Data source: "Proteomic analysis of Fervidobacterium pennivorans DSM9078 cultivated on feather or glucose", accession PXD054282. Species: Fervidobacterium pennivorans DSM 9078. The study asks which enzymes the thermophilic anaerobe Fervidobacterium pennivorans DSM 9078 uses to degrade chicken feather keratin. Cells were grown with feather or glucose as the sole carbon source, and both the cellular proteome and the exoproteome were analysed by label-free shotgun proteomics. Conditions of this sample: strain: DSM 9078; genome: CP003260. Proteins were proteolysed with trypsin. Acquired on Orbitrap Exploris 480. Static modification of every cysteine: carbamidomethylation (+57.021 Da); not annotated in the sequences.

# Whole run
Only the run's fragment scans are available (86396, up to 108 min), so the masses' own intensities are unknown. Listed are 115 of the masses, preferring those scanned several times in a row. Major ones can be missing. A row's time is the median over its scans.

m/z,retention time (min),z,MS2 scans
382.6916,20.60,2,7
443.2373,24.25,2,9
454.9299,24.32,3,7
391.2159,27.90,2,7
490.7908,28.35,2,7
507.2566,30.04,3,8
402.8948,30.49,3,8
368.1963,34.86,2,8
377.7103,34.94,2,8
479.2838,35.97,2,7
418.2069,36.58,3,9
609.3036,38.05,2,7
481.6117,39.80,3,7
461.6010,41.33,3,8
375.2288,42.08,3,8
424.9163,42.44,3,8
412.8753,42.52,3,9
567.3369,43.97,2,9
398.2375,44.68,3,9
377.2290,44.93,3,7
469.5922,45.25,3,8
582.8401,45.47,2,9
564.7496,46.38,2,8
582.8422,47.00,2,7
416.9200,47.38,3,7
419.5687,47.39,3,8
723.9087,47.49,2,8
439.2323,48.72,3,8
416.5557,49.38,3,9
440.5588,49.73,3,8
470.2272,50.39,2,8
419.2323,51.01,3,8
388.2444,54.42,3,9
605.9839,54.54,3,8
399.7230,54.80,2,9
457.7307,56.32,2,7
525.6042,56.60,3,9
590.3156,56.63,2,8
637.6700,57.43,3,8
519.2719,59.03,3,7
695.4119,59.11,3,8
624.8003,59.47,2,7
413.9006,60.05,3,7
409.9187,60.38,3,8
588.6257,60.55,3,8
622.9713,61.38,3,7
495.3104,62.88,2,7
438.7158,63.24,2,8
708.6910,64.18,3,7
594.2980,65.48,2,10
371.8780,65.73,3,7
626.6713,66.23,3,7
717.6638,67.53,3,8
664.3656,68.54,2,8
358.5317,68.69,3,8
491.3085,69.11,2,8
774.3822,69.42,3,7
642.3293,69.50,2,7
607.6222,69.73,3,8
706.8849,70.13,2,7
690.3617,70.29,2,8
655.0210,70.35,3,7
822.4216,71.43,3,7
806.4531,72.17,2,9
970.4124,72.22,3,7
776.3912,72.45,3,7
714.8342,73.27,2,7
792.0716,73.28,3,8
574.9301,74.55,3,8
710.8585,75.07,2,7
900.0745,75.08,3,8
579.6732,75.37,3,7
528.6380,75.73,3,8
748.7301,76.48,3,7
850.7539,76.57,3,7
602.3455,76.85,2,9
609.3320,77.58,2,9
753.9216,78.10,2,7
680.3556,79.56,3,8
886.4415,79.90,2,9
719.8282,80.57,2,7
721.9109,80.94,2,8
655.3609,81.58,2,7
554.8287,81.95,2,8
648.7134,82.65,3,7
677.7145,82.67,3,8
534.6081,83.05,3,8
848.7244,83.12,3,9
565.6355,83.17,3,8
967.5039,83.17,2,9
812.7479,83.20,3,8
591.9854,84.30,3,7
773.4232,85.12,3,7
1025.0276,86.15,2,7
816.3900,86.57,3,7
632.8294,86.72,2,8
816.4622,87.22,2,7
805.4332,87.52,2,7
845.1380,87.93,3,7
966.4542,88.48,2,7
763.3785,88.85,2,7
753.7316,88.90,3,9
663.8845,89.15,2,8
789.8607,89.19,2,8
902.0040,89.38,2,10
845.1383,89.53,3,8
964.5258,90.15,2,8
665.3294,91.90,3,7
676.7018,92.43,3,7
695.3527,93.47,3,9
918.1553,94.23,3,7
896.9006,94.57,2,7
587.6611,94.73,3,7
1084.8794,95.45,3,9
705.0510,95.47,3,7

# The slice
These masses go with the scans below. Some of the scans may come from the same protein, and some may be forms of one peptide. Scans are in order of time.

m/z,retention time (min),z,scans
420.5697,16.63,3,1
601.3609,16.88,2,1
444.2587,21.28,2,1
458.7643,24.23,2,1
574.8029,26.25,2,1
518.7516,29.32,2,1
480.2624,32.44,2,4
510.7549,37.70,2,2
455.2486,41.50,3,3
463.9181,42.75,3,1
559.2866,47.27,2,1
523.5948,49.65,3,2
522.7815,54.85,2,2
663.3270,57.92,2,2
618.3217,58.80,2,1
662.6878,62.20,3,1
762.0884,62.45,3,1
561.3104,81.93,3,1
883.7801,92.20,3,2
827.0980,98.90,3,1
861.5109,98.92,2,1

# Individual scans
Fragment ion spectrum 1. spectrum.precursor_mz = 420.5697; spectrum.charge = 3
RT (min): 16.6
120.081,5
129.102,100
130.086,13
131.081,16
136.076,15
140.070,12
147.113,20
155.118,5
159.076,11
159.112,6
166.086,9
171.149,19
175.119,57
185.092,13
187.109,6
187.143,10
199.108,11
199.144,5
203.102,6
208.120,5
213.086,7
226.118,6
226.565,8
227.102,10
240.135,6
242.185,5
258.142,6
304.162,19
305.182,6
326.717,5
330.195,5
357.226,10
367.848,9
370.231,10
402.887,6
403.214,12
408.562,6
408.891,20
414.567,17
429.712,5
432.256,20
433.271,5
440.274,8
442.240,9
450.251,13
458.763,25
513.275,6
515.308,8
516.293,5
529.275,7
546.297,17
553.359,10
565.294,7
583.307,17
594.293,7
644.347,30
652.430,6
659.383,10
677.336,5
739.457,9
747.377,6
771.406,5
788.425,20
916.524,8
Candidate: ETIKELNKER
Probability: 0.99
Annotation: y1 (175.119), a2 (203.102), y3-NH3++ (208.120), b2-H2O (213.086), y2 (304.162), y5++ (330.195), precursor-H2O+++ (414.567), y3 (432.256), y7-NH3++ (450.251), y7++ (458.763), y8++ (515.308), y4-NH3 (529.275), y4 (546.297), b5-H2O (583.307), y5 (659.383), y6-NH3 (771.406), y6 (788.425), y7 (916.524)

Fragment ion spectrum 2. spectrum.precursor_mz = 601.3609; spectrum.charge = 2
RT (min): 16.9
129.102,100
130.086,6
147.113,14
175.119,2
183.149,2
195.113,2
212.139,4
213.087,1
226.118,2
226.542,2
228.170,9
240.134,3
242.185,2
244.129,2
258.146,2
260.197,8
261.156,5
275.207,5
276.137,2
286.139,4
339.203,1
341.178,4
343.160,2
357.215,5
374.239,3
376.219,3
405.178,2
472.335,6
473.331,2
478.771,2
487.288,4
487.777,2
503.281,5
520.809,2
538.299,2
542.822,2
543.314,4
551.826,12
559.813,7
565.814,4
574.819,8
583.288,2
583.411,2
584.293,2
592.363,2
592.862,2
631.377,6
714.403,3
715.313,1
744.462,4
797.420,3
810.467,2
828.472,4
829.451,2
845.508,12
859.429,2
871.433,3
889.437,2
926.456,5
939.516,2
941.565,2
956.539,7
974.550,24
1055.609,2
Candidate: VKETIKELNK
Probability: 0.99
Annotation: y1-H2O (129.102), y1-NH3 (130.086), y1 (147.113), b2 (228.170), y2-NH3 (244.129), y2 (261.156), b3-H2O (339.203), b3 (357.215), y3 (374.239), y8-H2O++ (478.771), y8++ (487.777), y4 (503.281), y9-H2O++ (542.822), y9-NH3++ (543.314), y9++ (551.826), y5 (631.377), y6 (744.462), b7-H2O (810.467), y7 (845.508), b8 (941.565), y8-H2O (956.539), y8 (974.550), b9 (1055.609)

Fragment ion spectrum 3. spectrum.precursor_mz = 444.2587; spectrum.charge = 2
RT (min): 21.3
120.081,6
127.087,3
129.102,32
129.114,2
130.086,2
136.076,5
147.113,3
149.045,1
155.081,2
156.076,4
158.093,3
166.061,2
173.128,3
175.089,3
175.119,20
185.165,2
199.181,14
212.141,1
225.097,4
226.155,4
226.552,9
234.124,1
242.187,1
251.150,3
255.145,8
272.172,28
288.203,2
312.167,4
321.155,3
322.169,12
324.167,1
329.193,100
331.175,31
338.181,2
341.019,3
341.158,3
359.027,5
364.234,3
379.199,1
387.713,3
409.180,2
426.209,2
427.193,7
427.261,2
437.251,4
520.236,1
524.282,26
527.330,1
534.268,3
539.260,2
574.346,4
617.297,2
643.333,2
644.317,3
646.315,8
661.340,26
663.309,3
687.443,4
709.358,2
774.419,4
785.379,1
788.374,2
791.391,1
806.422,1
Candidate: LIHSVYR
Probability: 0.99
Annotation: imm. R (129.114), imm. Y (136.076), y1-NH3 (158.093), y1 (175.119), a2 (199.181), y2-NH3 (321.155), y5-H2O++ (322.169), internal HSV (324.167), y5++ (331.175), y2 (338.181), b3 (364.234), y6-NH3++ (379.199), y6++ (387.713), y3 (437.251), y4 (524.282), y5-H2O (643.333), y5-NH3 (644.317), y5 (661.340), y6 (774.419)

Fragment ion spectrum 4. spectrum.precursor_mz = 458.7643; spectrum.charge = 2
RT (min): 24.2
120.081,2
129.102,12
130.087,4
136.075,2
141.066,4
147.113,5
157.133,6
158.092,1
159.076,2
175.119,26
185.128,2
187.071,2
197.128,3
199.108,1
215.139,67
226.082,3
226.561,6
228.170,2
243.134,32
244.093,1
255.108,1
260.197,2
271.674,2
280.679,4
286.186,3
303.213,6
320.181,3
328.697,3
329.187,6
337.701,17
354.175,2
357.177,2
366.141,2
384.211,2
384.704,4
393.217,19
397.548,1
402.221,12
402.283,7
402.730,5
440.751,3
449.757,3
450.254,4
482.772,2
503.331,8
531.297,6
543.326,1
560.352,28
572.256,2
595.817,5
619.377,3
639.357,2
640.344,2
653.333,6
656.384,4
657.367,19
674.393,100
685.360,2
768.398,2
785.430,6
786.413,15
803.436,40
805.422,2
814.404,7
Candidate: LENKERK
Probability: 0.25
Lower-ranked matches: another sequence or form - 0.75
Annotation: y1-H2O (129.102), y1-NH3 (130.087), y1 (147.113), a2 (215.139), internal EN-H2O (226.082), b2 (243.134), internal EN (244.093), y4-H2O++ (271.674), y4++ (280.679), y2-NH3 (286.186), y2 (303.213), y5-H2O++ (328.697), y5++ (337.701), b3 (357.177), y6-H2O++ (393.217), y6++ (402.221), precursor-H2O++ (449.757), precursor-NH3++ (450.254), y4-NH3 (543.326), y4 (560.352), y5-H2O (656.384), y5-NH3 (657.367), y5 (674.393), y6-H2O (785.430), y6-NH3 (786.413), y6 (803.436)

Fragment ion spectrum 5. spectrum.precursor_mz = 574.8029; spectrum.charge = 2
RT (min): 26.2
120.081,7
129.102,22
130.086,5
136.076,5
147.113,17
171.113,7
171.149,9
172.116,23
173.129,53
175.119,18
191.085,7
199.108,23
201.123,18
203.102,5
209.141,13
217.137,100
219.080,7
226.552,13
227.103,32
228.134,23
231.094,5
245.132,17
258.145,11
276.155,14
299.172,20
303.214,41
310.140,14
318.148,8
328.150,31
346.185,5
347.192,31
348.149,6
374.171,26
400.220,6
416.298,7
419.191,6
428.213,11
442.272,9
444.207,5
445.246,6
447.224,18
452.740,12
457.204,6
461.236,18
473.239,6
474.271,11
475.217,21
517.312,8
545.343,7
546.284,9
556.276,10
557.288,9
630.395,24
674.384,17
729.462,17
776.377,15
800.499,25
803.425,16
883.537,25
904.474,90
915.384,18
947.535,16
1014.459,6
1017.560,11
Candidate: MITEEELRK
Probability: 0.99
Annotation: y1-H2O (129.102), y1-NH3 (130.086), y1 (147.113), a2 (217.137), b2 (245.132), y2 (303.214), y3 (416.298), y7++ (452.740), y4 (545.343), y5 (674.384), y6 (803.425), y7 (904.474), y8 (1017.560)
Looks chimeric with: TVM[+15.9949]AVLVDKR (2+, m/z 574.33): y1 (175.119), b2 (201.123), y4 (517.312), y5 (630.395), y6 (729.462), y7 (800.499), y8 (947.535)

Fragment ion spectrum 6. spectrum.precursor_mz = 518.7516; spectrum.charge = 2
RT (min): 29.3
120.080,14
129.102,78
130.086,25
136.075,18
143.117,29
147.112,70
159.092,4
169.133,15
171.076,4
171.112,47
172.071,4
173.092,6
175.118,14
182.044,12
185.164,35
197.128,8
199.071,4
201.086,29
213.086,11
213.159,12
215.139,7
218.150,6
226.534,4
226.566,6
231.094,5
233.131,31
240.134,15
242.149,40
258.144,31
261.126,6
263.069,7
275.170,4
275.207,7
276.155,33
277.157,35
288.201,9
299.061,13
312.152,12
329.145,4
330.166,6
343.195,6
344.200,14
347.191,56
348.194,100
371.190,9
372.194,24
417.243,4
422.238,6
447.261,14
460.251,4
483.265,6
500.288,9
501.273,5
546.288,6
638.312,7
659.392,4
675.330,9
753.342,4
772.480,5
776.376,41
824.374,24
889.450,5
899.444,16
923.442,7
Candidate: M[+15.9949]ITEEELR
Probability: 0.90
Annotation: y1 (175.118), b2-CH4SO (197.128), a2 (233.131), b2 (261.126), y2 (288.201), y3 (417.243), y4 (546.288), y5 (675.330), y6 (776.376), y7 (889.450)

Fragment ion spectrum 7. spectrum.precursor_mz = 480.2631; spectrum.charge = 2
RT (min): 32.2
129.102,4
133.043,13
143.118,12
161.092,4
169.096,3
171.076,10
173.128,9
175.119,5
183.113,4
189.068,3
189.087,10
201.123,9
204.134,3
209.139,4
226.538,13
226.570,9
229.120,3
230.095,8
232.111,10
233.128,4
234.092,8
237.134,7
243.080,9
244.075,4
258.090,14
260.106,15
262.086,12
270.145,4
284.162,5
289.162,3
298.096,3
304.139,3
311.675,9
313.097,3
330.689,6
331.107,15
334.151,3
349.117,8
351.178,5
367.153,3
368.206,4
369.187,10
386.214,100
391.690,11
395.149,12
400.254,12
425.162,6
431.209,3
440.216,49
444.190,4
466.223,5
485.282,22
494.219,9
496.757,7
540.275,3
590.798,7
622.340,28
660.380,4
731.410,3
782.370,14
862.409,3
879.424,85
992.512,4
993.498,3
Candidate: unassigned
Seems to contain ions of: VCTSLPCHVPGGR (3+, m/z 480.57): y1 (175.119), b2 (260.106), y3 (289.162), y4 (386.214), y5 (485.282), y6 (622.340), y7 (782.370), y8 (879.424), y9 (992.512)

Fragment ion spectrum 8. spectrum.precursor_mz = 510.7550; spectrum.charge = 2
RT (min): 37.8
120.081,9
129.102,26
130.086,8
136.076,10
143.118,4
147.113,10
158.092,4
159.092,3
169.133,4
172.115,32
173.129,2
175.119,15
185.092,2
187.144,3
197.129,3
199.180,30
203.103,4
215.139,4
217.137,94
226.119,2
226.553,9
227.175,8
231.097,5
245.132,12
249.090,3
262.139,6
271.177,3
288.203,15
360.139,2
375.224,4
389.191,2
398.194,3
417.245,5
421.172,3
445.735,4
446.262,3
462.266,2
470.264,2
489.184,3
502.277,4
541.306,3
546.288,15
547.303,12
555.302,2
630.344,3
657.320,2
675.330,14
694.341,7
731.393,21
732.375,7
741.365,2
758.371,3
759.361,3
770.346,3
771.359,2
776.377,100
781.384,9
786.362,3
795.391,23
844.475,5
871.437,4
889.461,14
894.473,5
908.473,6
Relative to scan 6, the neutral mass is about 15.99 Da lighter. The peaks in common include scan 6's y1, y2, y3, y4, y5, y6 and y7. Shifted by that mass: scan 6's b2 to 245.132.
Candidate: MITEEELR
Probability: 0.99
Annotation: y1-NH3 (158.092), y1 (175.119), internal IT-CO (187.144), internal IT-H2O (197.129), internal TE-CO (203.103), internal IT (215.139), a2 (217.137), internal TE (231.097), b2 (245.132), y2-NH3 (271.177), y2 (288.203), internal TEE (360.139), y3 (417.245), internal TEEE (489.184), y4 (546.288), y5-H2O (657.320), y5 (675.330), y6-H2O (758.371), y6 (776.377), y7 (889.461)
Looks chimeric with: LLTM[+15.9949]TALDK (2+, m/z 511.28): y1 (147.113), b2 (227.175), y2 (262.139), y3 (375.224), y4 (446.262), y6 (694.341), y7 (795.391), y8 (908.473)

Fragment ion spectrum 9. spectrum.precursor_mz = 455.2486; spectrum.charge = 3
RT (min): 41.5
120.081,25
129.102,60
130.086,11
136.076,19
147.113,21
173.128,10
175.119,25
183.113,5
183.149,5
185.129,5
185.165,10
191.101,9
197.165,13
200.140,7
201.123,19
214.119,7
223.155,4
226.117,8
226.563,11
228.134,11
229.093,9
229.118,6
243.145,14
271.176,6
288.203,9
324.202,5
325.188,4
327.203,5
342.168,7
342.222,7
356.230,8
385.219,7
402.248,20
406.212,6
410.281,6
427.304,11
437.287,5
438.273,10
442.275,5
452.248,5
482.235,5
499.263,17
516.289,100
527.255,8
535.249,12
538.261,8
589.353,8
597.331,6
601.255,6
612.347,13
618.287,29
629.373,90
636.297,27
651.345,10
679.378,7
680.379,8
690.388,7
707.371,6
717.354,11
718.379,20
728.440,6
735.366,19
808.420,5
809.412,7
Candidate: KNYETVLNNIR
Probability: 0.99
Annotation: imm. Y (136.076), internal TV-CO (173.128), y1 (175.119), internal TV-H2O (183.113), internal LN-CO (200.140), internal TV (201.123), b2-NH3 (226.117), internal LN (228.134), internal NN (229.093), b2 (243.145), y2-NH3 (271.176), y2 (288.203), internal VLN (327.203), y3-NH3 (385.219), y3 (402.248), b3 (406.212), y4-NH3 (499.263), y4 (516.289), b4 (535.249), y5-NH3 (612.347), b5-H2O (618.287), y5 (629.373), b5 (636.297), a6 (707.371), b6-H2O (717.354), y6 (728.440), b6 (735.366)

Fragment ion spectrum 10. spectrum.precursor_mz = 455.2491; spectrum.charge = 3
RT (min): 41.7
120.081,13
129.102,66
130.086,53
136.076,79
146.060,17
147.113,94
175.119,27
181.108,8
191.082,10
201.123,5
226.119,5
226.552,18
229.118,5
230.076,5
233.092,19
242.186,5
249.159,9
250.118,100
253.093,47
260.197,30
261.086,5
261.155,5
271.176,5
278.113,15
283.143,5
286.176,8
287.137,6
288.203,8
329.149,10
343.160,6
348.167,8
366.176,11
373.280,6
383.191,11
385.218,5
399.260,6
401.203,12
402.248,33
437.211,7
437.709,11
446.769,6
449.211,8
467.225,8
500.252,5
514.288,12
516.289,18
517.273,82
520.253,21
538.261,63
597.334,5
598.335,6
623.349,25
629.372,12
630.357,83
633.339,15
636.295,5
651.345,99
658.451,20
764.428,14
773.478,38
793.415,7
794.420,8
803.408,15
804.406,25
The same precursor as scan 9 and at about the same time. Shared peaks include scan 9's b5, y1, y2, y3, y4 and y5.
Candidate: KNYETVLNNIR
Probability: 0.90
Annotation: imm. Y (136.076), y1 (175.119), b2-NH3 (226.119), y2-NH3 (271.176), y2 (288.203), y3-NH3 (385.218), y3 (402.248), y4 (516.289), y5 (629.372), b5 (636.295)
Looks chimeric with: HDLTALIK (2+, m/z 455.77): y1 (147.113), b2 (253.093), y2 (260.197), b3 (366.176), y3 (373.280), b4 (467.225), b5 (538.261), b6 (651.345), y6 (658.451), b7 (764.428), y7 (773.478)

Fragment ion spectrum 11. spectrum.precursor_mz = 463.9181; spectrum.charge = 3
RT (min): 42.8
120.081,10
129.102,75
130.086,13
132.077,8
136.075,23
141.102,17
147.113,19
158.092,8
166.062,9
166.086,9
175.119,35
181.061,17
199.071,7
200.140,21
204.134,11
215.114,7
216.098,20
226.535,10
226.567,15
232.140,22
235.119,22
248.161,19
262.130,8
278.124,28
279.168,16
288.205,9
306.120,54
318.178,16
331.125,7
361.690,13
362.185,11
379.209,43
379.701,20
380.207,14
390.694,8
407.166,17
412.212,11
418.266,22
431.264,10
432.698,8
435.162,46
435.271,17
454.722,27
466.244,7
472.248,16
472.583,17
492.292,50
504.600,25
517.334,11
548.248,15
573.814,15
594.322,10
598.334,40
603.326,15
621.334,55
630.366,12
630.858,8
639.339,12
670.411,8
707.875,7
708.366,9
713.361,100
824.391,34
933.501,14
Candidate: NCDEIKLVAVTK
Probability: 0.90
Annotation: y1-H2O (129.102), y1-NH3 (130.086), y1 (147.113), y2 (248.161), y4 (418.266), y5 (517.334)
Looks chimeric with: SQDYFIR (2+, m/z 464.73): y1 (175.119), b2 (216.098), y2 (288.205), b3 (331.125), y3 (435.271), y4 (598.334), y5 (713.361)

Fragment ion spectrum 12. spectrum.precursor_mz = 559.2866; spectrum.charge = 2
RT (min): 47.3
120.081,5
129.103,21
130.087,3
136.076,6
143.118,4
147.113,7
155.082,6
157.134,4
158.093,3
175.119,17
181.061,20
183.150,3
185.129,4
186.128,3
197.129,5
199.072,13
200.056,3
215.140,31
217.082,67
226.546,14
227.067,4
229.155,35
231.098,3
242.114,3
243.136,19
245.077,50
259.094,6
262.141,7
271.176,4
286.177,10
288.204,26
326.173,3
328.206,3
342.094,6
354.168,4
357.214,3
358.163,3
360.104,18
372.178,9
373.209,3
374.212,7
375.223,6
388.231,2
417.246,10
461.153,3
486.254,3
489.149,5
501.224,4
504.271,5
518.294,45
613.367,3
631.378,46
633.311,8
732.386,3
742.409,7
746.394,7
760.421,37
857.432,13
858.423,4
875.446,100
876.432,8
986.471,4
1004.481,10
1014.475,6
Candidate: LEELEEIDK
Probability: 0.99
Annotation: y1-H2O (129.103), y1-NH3 (130.087), y1 (147.113), a2 (215.140), b2 (243.136), y2 (262.141), b3-H2O (354.168), y3-H2O (357.214), internal EID (358.163), b3 (372.178), y3 (375.223), y4-H2O (486.254), internal EELE (501.224), y4 (504.271), y5 (633.311), y6 (746.394), y7-H2O (857.432), y7-NH3 (858.423), y7 (875.446), y8-H2O (986.471), y8 (1004.481)

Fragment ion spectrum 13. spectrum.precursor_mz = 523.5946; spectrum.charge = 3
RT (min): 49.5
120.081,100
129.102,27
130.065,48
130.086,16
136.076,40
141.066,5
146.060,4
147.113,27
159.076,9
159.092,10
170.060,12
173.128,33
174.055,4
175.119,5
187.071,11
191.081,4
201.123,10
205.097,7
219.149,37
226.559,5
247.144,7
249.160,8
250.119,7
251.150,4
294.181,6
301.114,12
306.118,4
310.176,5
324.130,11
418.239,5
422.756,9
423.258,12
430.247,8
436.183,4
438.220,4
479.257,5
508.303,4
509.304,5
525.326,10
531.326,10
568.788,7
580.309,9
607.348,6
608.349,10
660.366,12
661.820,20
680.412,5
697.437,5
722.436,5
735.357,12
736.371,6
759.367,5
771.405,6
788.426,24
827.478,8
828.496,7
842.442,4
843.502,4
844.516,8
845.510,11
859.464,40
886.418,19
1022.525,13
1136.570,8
Candidate: VFGENYAQELRDK
Probability: 0.99
Annotation: imm. F (120.081), y1-H2O (129.102), y1-NH3 (130.086), imm. Y (136.076), y1 (147.113), internal GE-CO (159.076), internal GE (187.071), internal FG (205.097), a2 (219.149), b2 (247.144), internal GEN (301.114), y3 (418.239), y4 (531.326), y9++ (568.788), y5 (660.366), y11++ (661.820), y12++ (735.357), y6-NH3 (771.405), y6 (788.426), y7-NH3 (842.442), y7 (859.464), y8 (1022.525), y9 (1136.570)

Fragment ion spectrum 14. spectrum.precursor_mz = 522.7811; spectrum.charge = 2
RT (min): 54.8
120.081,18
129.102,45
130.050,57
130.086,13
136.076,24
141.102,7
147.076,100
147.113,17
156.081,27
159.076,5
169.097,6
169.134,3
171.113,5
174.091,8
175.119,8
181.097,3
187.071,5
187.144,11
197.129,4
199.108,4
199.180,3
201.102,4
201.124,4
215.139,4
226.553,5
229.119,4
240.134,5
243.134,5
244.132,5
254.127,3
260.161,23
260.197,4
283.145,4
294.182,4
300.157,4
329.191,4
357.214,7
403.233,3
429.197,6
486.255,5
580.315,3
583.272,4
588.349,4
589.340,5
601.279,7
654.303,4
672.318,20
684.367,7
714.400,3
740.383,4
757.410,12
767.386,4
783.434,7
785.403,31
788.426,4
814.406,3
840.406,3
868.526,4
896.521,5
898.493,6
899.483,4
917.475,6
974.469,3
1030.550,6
Candidate: KDLEDAIIQ
Probability: 0.99
Annotation: y1-NH3 (130.050), y1 (147.076), internal DA-CO (159.076), internal DA (187.071), internal DL-CO (201.124), internal DL (229.119), y2-NH3 (243.134), b2 (244.132), y2 (260.161), internal DAI (300.157), b3 (357.214), internal LEDA (429.197), b4 (486.255), b5-H2O (583.272), b5 (601.279), b6-H2O (654.303), b6 (672.318), a7 (757.410), b7-H2O (767.386), y7-H2O (783.434), b7 (785.403), b8 (898.493)

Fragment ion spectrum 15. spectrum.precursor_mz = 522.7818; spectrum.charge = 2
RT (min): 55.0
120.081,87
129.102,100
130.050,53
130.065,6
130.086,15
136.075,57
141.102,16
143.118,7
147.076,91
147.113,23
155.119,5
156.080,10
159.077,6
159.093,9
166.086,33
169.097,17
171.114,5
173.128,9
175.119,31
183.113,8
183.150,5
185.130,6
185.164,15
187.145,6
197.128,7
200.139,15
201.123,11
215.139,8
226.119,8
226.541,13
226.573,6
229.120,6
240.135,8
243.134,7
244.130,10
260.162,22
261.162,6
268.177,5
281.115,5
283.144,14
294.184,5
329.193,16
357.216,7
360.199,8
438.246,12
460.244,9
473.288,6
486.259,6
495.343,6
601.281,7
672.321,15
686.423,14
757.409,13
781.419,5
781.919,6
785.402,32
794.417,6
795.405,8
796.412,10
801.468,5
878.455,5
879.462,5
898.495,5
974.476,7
Same precursor as scan 14 and at about the same time. Shared peaks include that scan's b3, b4, b5, b6, b7, b8, y1 and y2.
Candidate: KDLEDAIIQ
Probability: 0.99
Annotation: y1-NH3 (130.050), y1 (147.076), b2-H2O (226.119), y2-NH3 (243.134), b2 (244.130), y2 (260.162), b3 (357.216), b4 (486.259), b5 (601.281), b6 (672.321), a7 (757.409), b7 (785.402), b8 (898.495)

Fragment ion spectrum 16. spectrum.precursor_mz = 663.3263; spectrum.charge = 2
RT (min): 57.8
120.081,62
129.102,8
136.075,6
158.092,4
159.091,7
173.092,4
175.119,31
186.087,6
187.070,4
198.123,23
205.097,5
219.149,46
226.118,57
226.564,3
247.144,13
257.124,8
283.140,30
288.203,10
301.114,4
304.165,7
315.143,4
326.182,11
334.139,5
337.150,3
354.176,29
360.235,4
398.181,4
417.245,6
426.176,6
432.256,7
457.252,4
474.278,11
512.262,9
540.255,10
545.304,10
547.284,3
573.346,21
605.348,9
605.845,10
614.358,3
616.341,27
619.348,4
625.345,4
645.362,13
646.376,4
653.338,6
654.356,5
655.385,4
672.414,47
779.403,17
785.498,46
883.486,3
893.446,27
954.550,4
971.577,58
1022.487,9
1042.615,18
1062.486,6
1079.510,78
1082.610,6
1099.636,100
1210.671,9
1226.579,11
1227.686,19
Compared with scan 13, the neutral mass is about 243.12 Da lighter. Recurring here: scan 13's b2. Moved by the same mass: that scan's y3 to 175.119 (y1 here), y4 to 288.203 (y2 here), y5 to 417.245 (y3 here), y6 to 545.304 (y4 here), y7 to 616.341 (y5 here).
Candidate: VFGENYAQELR
Probability: 0.99
Annotation: imm. F (120.081), imm. Y (136.075), y1-NH3 (158.092), y1 (175.119), a2 (219.149), b2 (247.144), y2 (288.203), internal GEN (301.114), b3 (304.165), internal FGE (334.139), y3 (417.245), y9++ (540.255), y4 (545.304), y5 (616.341), y6 (779.403), y7 (893.446), y8 (1022.487), y9-NH3 (1062.486), y9 (1079.510), y10 (1226.579)

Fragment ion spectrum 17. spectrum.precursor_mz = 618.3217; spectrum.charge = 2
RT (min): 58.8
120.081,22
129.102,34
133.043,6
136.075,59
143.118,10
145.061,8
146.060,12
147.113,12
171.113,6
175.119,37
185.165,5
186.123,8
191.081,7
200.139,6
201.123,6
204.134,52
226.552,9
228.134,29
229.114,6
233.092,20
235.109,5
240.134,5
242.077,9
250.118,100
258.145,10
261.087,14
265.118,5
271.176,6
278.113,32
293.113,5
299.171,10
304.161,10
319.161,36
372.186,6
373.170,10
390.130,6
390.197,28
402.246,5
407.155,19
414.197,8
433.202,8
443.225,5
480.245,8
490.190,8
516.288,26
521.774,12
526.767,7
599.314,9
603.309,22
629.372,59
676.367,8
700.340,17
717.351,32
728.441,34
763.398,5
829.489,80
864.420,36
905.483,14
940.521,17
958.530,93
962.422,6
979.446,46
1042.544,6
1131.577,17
Relative to scan 9, the neutral mass is about 128.10 Da lighter. Shared peaks include scan 9's y1, y3, y4, y5 and y6. Moved by the same mass: that scan's b3 to 278.113 (b2 here), b4 to 407.155 (b3 here).
Candidate: NYETVLNNIR
Probability: 0.99
Annotation: imm. Y (136.075), y1 (175.119), internal LN-CO (200.139), internal TV (201.123), internal LN (228.134), a2 (250.118), b2-NH3 (261.087), internal YE-CO (265.118), y2-NH3 (271.176), b2 (278.113), internal YE (293.113), b3-NH3 (390.130), y3 (402.246), b3 (407.155), b4-H2O (490.190), y4 (516.288), y5 (629.372), y6 (728.441), y7 (829.489), y8-H2O (940.521), y8 (958.530)

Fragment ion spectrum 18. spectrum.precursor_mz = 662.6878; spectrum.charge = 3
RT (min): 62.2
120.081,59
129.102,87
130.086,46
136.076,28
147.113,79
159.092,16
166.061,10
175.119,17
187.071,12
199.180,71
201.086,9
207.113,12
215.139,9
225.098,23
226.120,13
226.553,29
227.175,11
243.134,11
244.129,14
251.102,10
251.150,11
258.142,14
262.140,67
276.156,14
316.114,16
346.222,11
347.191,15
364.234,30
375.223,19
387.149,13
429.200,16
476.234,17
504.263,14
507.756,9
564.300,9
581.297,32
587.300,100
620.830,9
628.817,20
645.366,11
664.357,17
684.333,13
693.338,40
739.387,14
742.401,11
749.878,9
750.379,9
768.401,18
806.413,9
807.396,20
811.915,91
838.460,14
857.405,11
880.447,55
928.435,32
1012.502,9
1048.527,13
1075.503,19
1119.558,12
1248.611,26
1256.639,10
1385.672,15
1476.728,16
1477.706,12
Against scan 12, the neutral mass is about 868.48 Da heavier. The peaks in common include that scan's y1, y2, y3 and y4.
Candidate: LIHSVYRLEELEEIDK
Probability: 0.99
Annotation: y1-H2O (129.102), y1-NH3 (130.086), imm. Y (136.076), y1 (147.113), a2 (199.180), b2 (227.175), y2-H2O (244.129), y2 (262.140), b3-H2O (346.222), b3 (364.234), y3 (375.223), y4 (504.263), y14+++ (587.300), y10-NH3++ (628.817), y12++ (768.401), y13++ (811.915), y14++ (880.447), y10-NH3 (1256.639)

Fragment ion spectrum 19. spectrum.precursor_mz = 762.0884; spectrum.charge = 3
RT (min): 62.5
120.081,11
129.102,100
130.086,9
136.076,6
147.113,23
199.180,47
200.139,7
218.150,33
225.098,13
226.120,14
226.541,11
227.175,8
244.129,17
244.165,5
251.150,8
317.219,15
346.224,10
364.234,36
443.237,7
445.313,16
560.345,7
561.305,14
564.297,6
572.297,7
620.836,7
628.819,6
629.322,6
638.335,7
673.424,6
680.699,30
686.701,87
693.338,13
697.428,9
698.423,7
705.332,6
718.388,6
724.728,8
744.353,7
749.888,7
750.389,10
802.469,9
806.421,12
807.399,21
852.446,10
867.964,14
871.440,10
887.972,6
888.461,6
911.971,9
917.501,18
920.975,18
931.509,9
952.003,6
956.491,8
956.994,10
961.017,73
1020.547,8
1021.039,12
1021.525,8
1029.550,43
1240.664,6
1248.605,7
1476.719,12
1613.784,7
Relative to scan 18, this peptide measures about 298.20 Da heavier. The peaks in common include that scan's b2, b3 and y1. Moved by the same mass, divided by the ion's charge: scan 18's y2 to 560.345 (y5 here), y3 to 673.424 (y6 here), y4 to 802.469 (y7 here), y12++ to 917.501 (y15++ here), y13++ to 961.017 (y16++ here).
Candidate: LIHSVYRLEELEEIDKVAK
Probability: 0.99
Annotation: y1-H2O (129.102), y1-NH3 (130.086), imm. Y (136.076), y1 (147.113), a2 (199.180), y2-H2O (200.139), y2 (218.150), internal HS (225.098), b2 (227.175), internal DK (244.129), internal IH (251.150), y3 (317.219), b3-H2O (346.224), b3 (364.234), y4 (445.313), y5 (560.345), b10++ (620.836), y6 (673.424), y17+++ (686.701), y7 (802.469), b13++ (806.421), y14++ (867.964), b15-NH3++ (911.971), y15++ (917.501), y8 (931.509), y16-H2O++ (952.003), y16++ (961.017), y17-H2O++ (1020.547), y17-NH3++ (1021.039), y17++ (1029.550), b10 (1240.664)

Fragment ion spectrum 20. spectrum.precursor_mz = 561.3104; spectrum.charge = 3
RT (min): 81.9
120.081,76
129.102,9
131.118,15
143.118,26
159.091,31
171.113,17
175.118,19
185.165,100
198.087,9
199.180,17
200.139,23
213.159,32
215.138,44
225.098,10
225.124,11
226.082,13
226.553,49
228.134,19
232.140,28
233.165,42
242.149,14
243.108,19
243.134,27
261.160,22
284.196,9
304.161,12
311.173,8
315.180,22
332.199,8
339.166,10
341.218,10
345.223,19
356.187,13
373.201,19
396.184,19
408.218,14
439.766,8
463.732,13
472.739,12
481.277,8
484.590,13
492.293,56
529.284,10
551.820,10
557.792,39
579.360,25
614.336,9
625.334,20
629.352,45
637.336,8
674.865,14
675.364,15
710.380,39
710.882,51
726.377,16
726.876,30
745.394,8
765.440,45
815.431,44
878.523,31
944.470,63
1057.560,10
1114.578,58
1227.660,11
Candidate: VLQNLGIEWHFIGR
Probability: 0.99
Annotation: imm. F (120.081), internal LG-CO (143.118), imm. W (159.091), internal LG (171.113), y1 (175.118), a2 (185.165), internal NL-CO (200.139), b2 (213.159), internal IE-CO (215.138), internal IE-H2O (225.124), internal NL (228.134), y2 (232.140), internal FI-CO (233.165), internal LQ (242.149), internal QN (243.108), internal IE (243.134), internal FI (261.160), internal LGI (284.196), y5++ (315.180), b3 (341.218), y3 (345.223), y6++ (408.218), y7-H2O++ (463.732), y7++ (472.739), y4 (492.293), y8++ (529.284), y9++ (557.792), y10++ (614.336), y5 (629.352), y12-H2O++ (726.377), y12-NH3++ (726.876), b13-H2O++ (745.394), y6 (815.431), y7 (944.470), y8 (1057.560), y9 (1114.578), y10 (1227.660)

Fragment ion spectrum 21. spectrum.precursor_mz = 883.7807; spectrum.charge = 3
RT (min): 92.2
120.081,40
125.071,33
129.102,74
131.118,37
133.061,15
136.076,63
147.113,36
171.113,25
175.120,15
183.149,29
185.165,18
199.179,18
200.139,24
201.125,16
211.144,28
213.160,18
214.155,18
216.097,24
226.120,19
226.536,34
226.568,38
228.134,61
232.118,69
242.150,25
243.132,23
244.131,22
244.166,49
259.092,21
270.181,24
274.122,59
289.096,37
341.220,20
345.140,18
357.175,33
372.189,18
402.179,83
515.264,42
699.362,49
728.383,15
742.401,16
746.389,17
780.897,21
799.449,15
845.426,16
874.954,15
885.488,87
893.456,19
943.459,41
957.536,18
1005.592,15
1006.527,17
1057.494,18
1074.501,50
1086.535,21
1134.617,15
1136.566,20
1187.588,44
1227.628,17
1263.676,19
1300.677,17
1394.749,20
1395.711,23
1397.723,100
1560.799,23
Candidate: unassigned

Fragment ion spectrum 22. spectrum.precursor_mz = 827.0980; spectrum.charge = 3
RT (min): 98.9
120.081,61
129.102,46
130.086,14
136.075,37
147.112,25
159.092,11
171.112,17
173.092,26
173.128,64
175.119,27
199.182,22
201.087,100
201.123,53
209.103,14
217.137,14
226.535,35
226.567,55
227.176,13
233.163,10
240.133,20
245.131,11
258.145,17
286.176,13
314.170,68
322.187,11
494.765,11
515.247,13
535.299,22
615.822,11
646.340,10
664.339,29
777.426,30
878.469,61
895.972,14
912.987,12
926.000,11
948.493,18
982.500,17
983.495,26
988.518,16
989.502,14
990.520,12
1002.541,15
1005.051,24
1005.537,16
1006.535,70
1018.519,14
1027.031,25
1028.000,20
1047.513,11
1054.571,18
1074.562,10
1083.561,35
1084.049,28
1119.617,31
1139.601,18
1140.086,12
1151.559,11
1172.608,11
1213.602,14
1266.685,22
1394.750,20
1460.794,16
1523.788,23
Candidate: AEIISDAQKEQFLQTLENFVR
Probability: 0.99
Annotation: imm. F (120.081), a2 (173.092), internal IS-CO (173.128), y1 (175.119), internal II-CO (199.182), b2 (201.087), internal IS (201.123), internal II (227.176), internal KE-H2O (240.133), internal KE (258.145), a3 (286.176), b3 (314.170), y8-H2O++ (494.765), y4 (535.299), y5-H2O (646.340), y5 (664.339), y6 (777.426), y7 (878.469), y15++ (926.000), y16++ (983.495), y8-H2O (988.518), y8-NH3 (989.502), y8 (1006.535), y17-NH3++ (1018.519), y17++ (1027.031), y18-H2O++ (1074.562), y18++ (1083.561), y9 (1119.617), y19++ (1140.086), b11 (1213.602), y10 (1266.685), y11 (1394.750), y12 (1523.788)

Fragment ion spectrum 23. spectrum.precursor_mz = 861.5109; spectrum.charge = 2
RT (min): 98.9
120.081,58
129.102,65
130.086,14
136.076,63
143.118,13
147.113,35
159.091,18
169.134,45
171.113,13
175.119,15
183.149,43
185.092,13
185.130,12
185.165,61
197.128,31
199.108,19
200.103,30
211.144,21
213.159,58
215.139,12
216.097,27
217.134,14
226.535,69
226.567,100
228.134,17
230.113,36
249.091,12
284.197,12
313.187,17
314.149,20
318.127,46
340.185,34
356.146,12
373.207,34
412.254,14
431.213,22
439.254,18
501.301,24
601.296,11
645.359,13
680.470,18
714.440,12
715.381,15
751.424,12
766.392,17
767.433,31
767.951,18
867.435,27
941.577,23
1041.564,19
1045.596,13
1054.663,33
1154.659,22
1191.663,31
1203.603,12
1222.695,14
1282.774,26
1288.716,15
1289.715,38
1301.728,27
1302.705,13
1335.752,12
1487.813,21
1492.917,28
Candidate: TQPIEVLNLALNVGIK
Probability: 0.90
Annotation: y1-H2O (129.102), y1-NH3 (130.086), y1 (147.113), b2 (230.113), y9 (941.577), y10 (1054.663), y12 (1282.774), b12-H2O (1288.716), b12-NH3 (1289.715), y14 (1492.917)

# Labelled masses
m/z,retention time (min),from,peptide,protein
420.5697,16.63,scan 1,ETIKELNKER,Uncharacterized protein (H9UB32)
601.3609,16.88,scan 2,VKETIKELNK,Uncharacterized protein (H9UB32)
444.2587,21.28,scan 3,LIHSVYR,Pyridoxal phosphate homeostasis protein (H9UAJ1)
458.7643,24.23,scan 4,LENKERK (only a guess),-
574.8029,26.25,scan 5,MITEEELRK,Pyridoxal phosphate homeostasis protein (H9UAJ1)
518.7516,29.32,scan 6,M[+15.9949]ITEEELR,Pyridoxal phosphate homeostasis protein (H9UAJ1)
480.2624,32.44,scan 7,not assigned,-
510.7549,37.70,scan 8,MITEEELR,Pyridoxal phosphate homeostasis protein (H9UAJ1)
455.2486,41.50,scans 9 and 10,KNYETVLNNIR,Pyridoxal phosphate homeostasis protein (H9UAJ1)
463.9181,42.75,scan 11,NCDEIKLVAVTK,Pyridoxal phosphate homeostasis protein (H9UAJ1)
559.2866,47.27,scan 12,LEELEEIDK,Pyridoxal phosphate homeostasis protein (H9UAJ1)
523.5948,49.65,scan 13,VFGENYAQELRDK,Pyridoxal phosphate homeostasis protein (H9UAJ1)
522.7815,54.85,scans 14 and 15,KDLEDAIIQ,Uncharacterized protein (H9UB32)
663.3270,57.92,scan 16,VFGENYAQELR,Pyridoxal phosphate homeostasis protein (H9UAJ1)
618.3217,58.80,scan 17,NYETVLNNIR,Pyridoxal phosphate homeostasis protein (H9UAJ1)
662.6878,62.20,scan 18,LIHSVYRLEELEEIDK,Pyridoxal phosphate homeostasis protein (H9UAJ1)
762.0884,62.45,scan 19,LIHSVYRLEELEEIDKVAK,Pyridoxal phosphate homeostasis protein (H9UAJ1)
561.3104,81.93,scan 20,VLQNLGIEWHFIGR,Pyridoxal phosphate homeostasis protein (H9UAJ1)
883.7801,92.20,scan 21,not assigned,-
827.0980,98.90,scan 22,AEIISDAQKEQFLQTLENFVR,Uncharacterized protein (H9UB32)
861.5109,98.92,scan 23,TQPIEVLNLALNVGIK,Pyridoxal phosphate homeostasis protein (H9UAJ1)

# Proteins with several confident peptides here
- Scans 1, 2, 14, 15 and 22: 4 peptides of Uncharacterized protein (Ferpe_0595, H9UB32). These scans cover residues 2-22 and 27-47 of its 75 residues.
- Scans 3, 5, 6, 8, 9, 10, 11, 12, 13, 16, 17, 18, 19, 20 and 23: 13 peptides of Pyridoxal phosphate homeostasis protein (Ferpe_0394, H9UAJ1). These scans cover residues 1-19, 28-68, 71-84 and 99-117 of its 232 residues.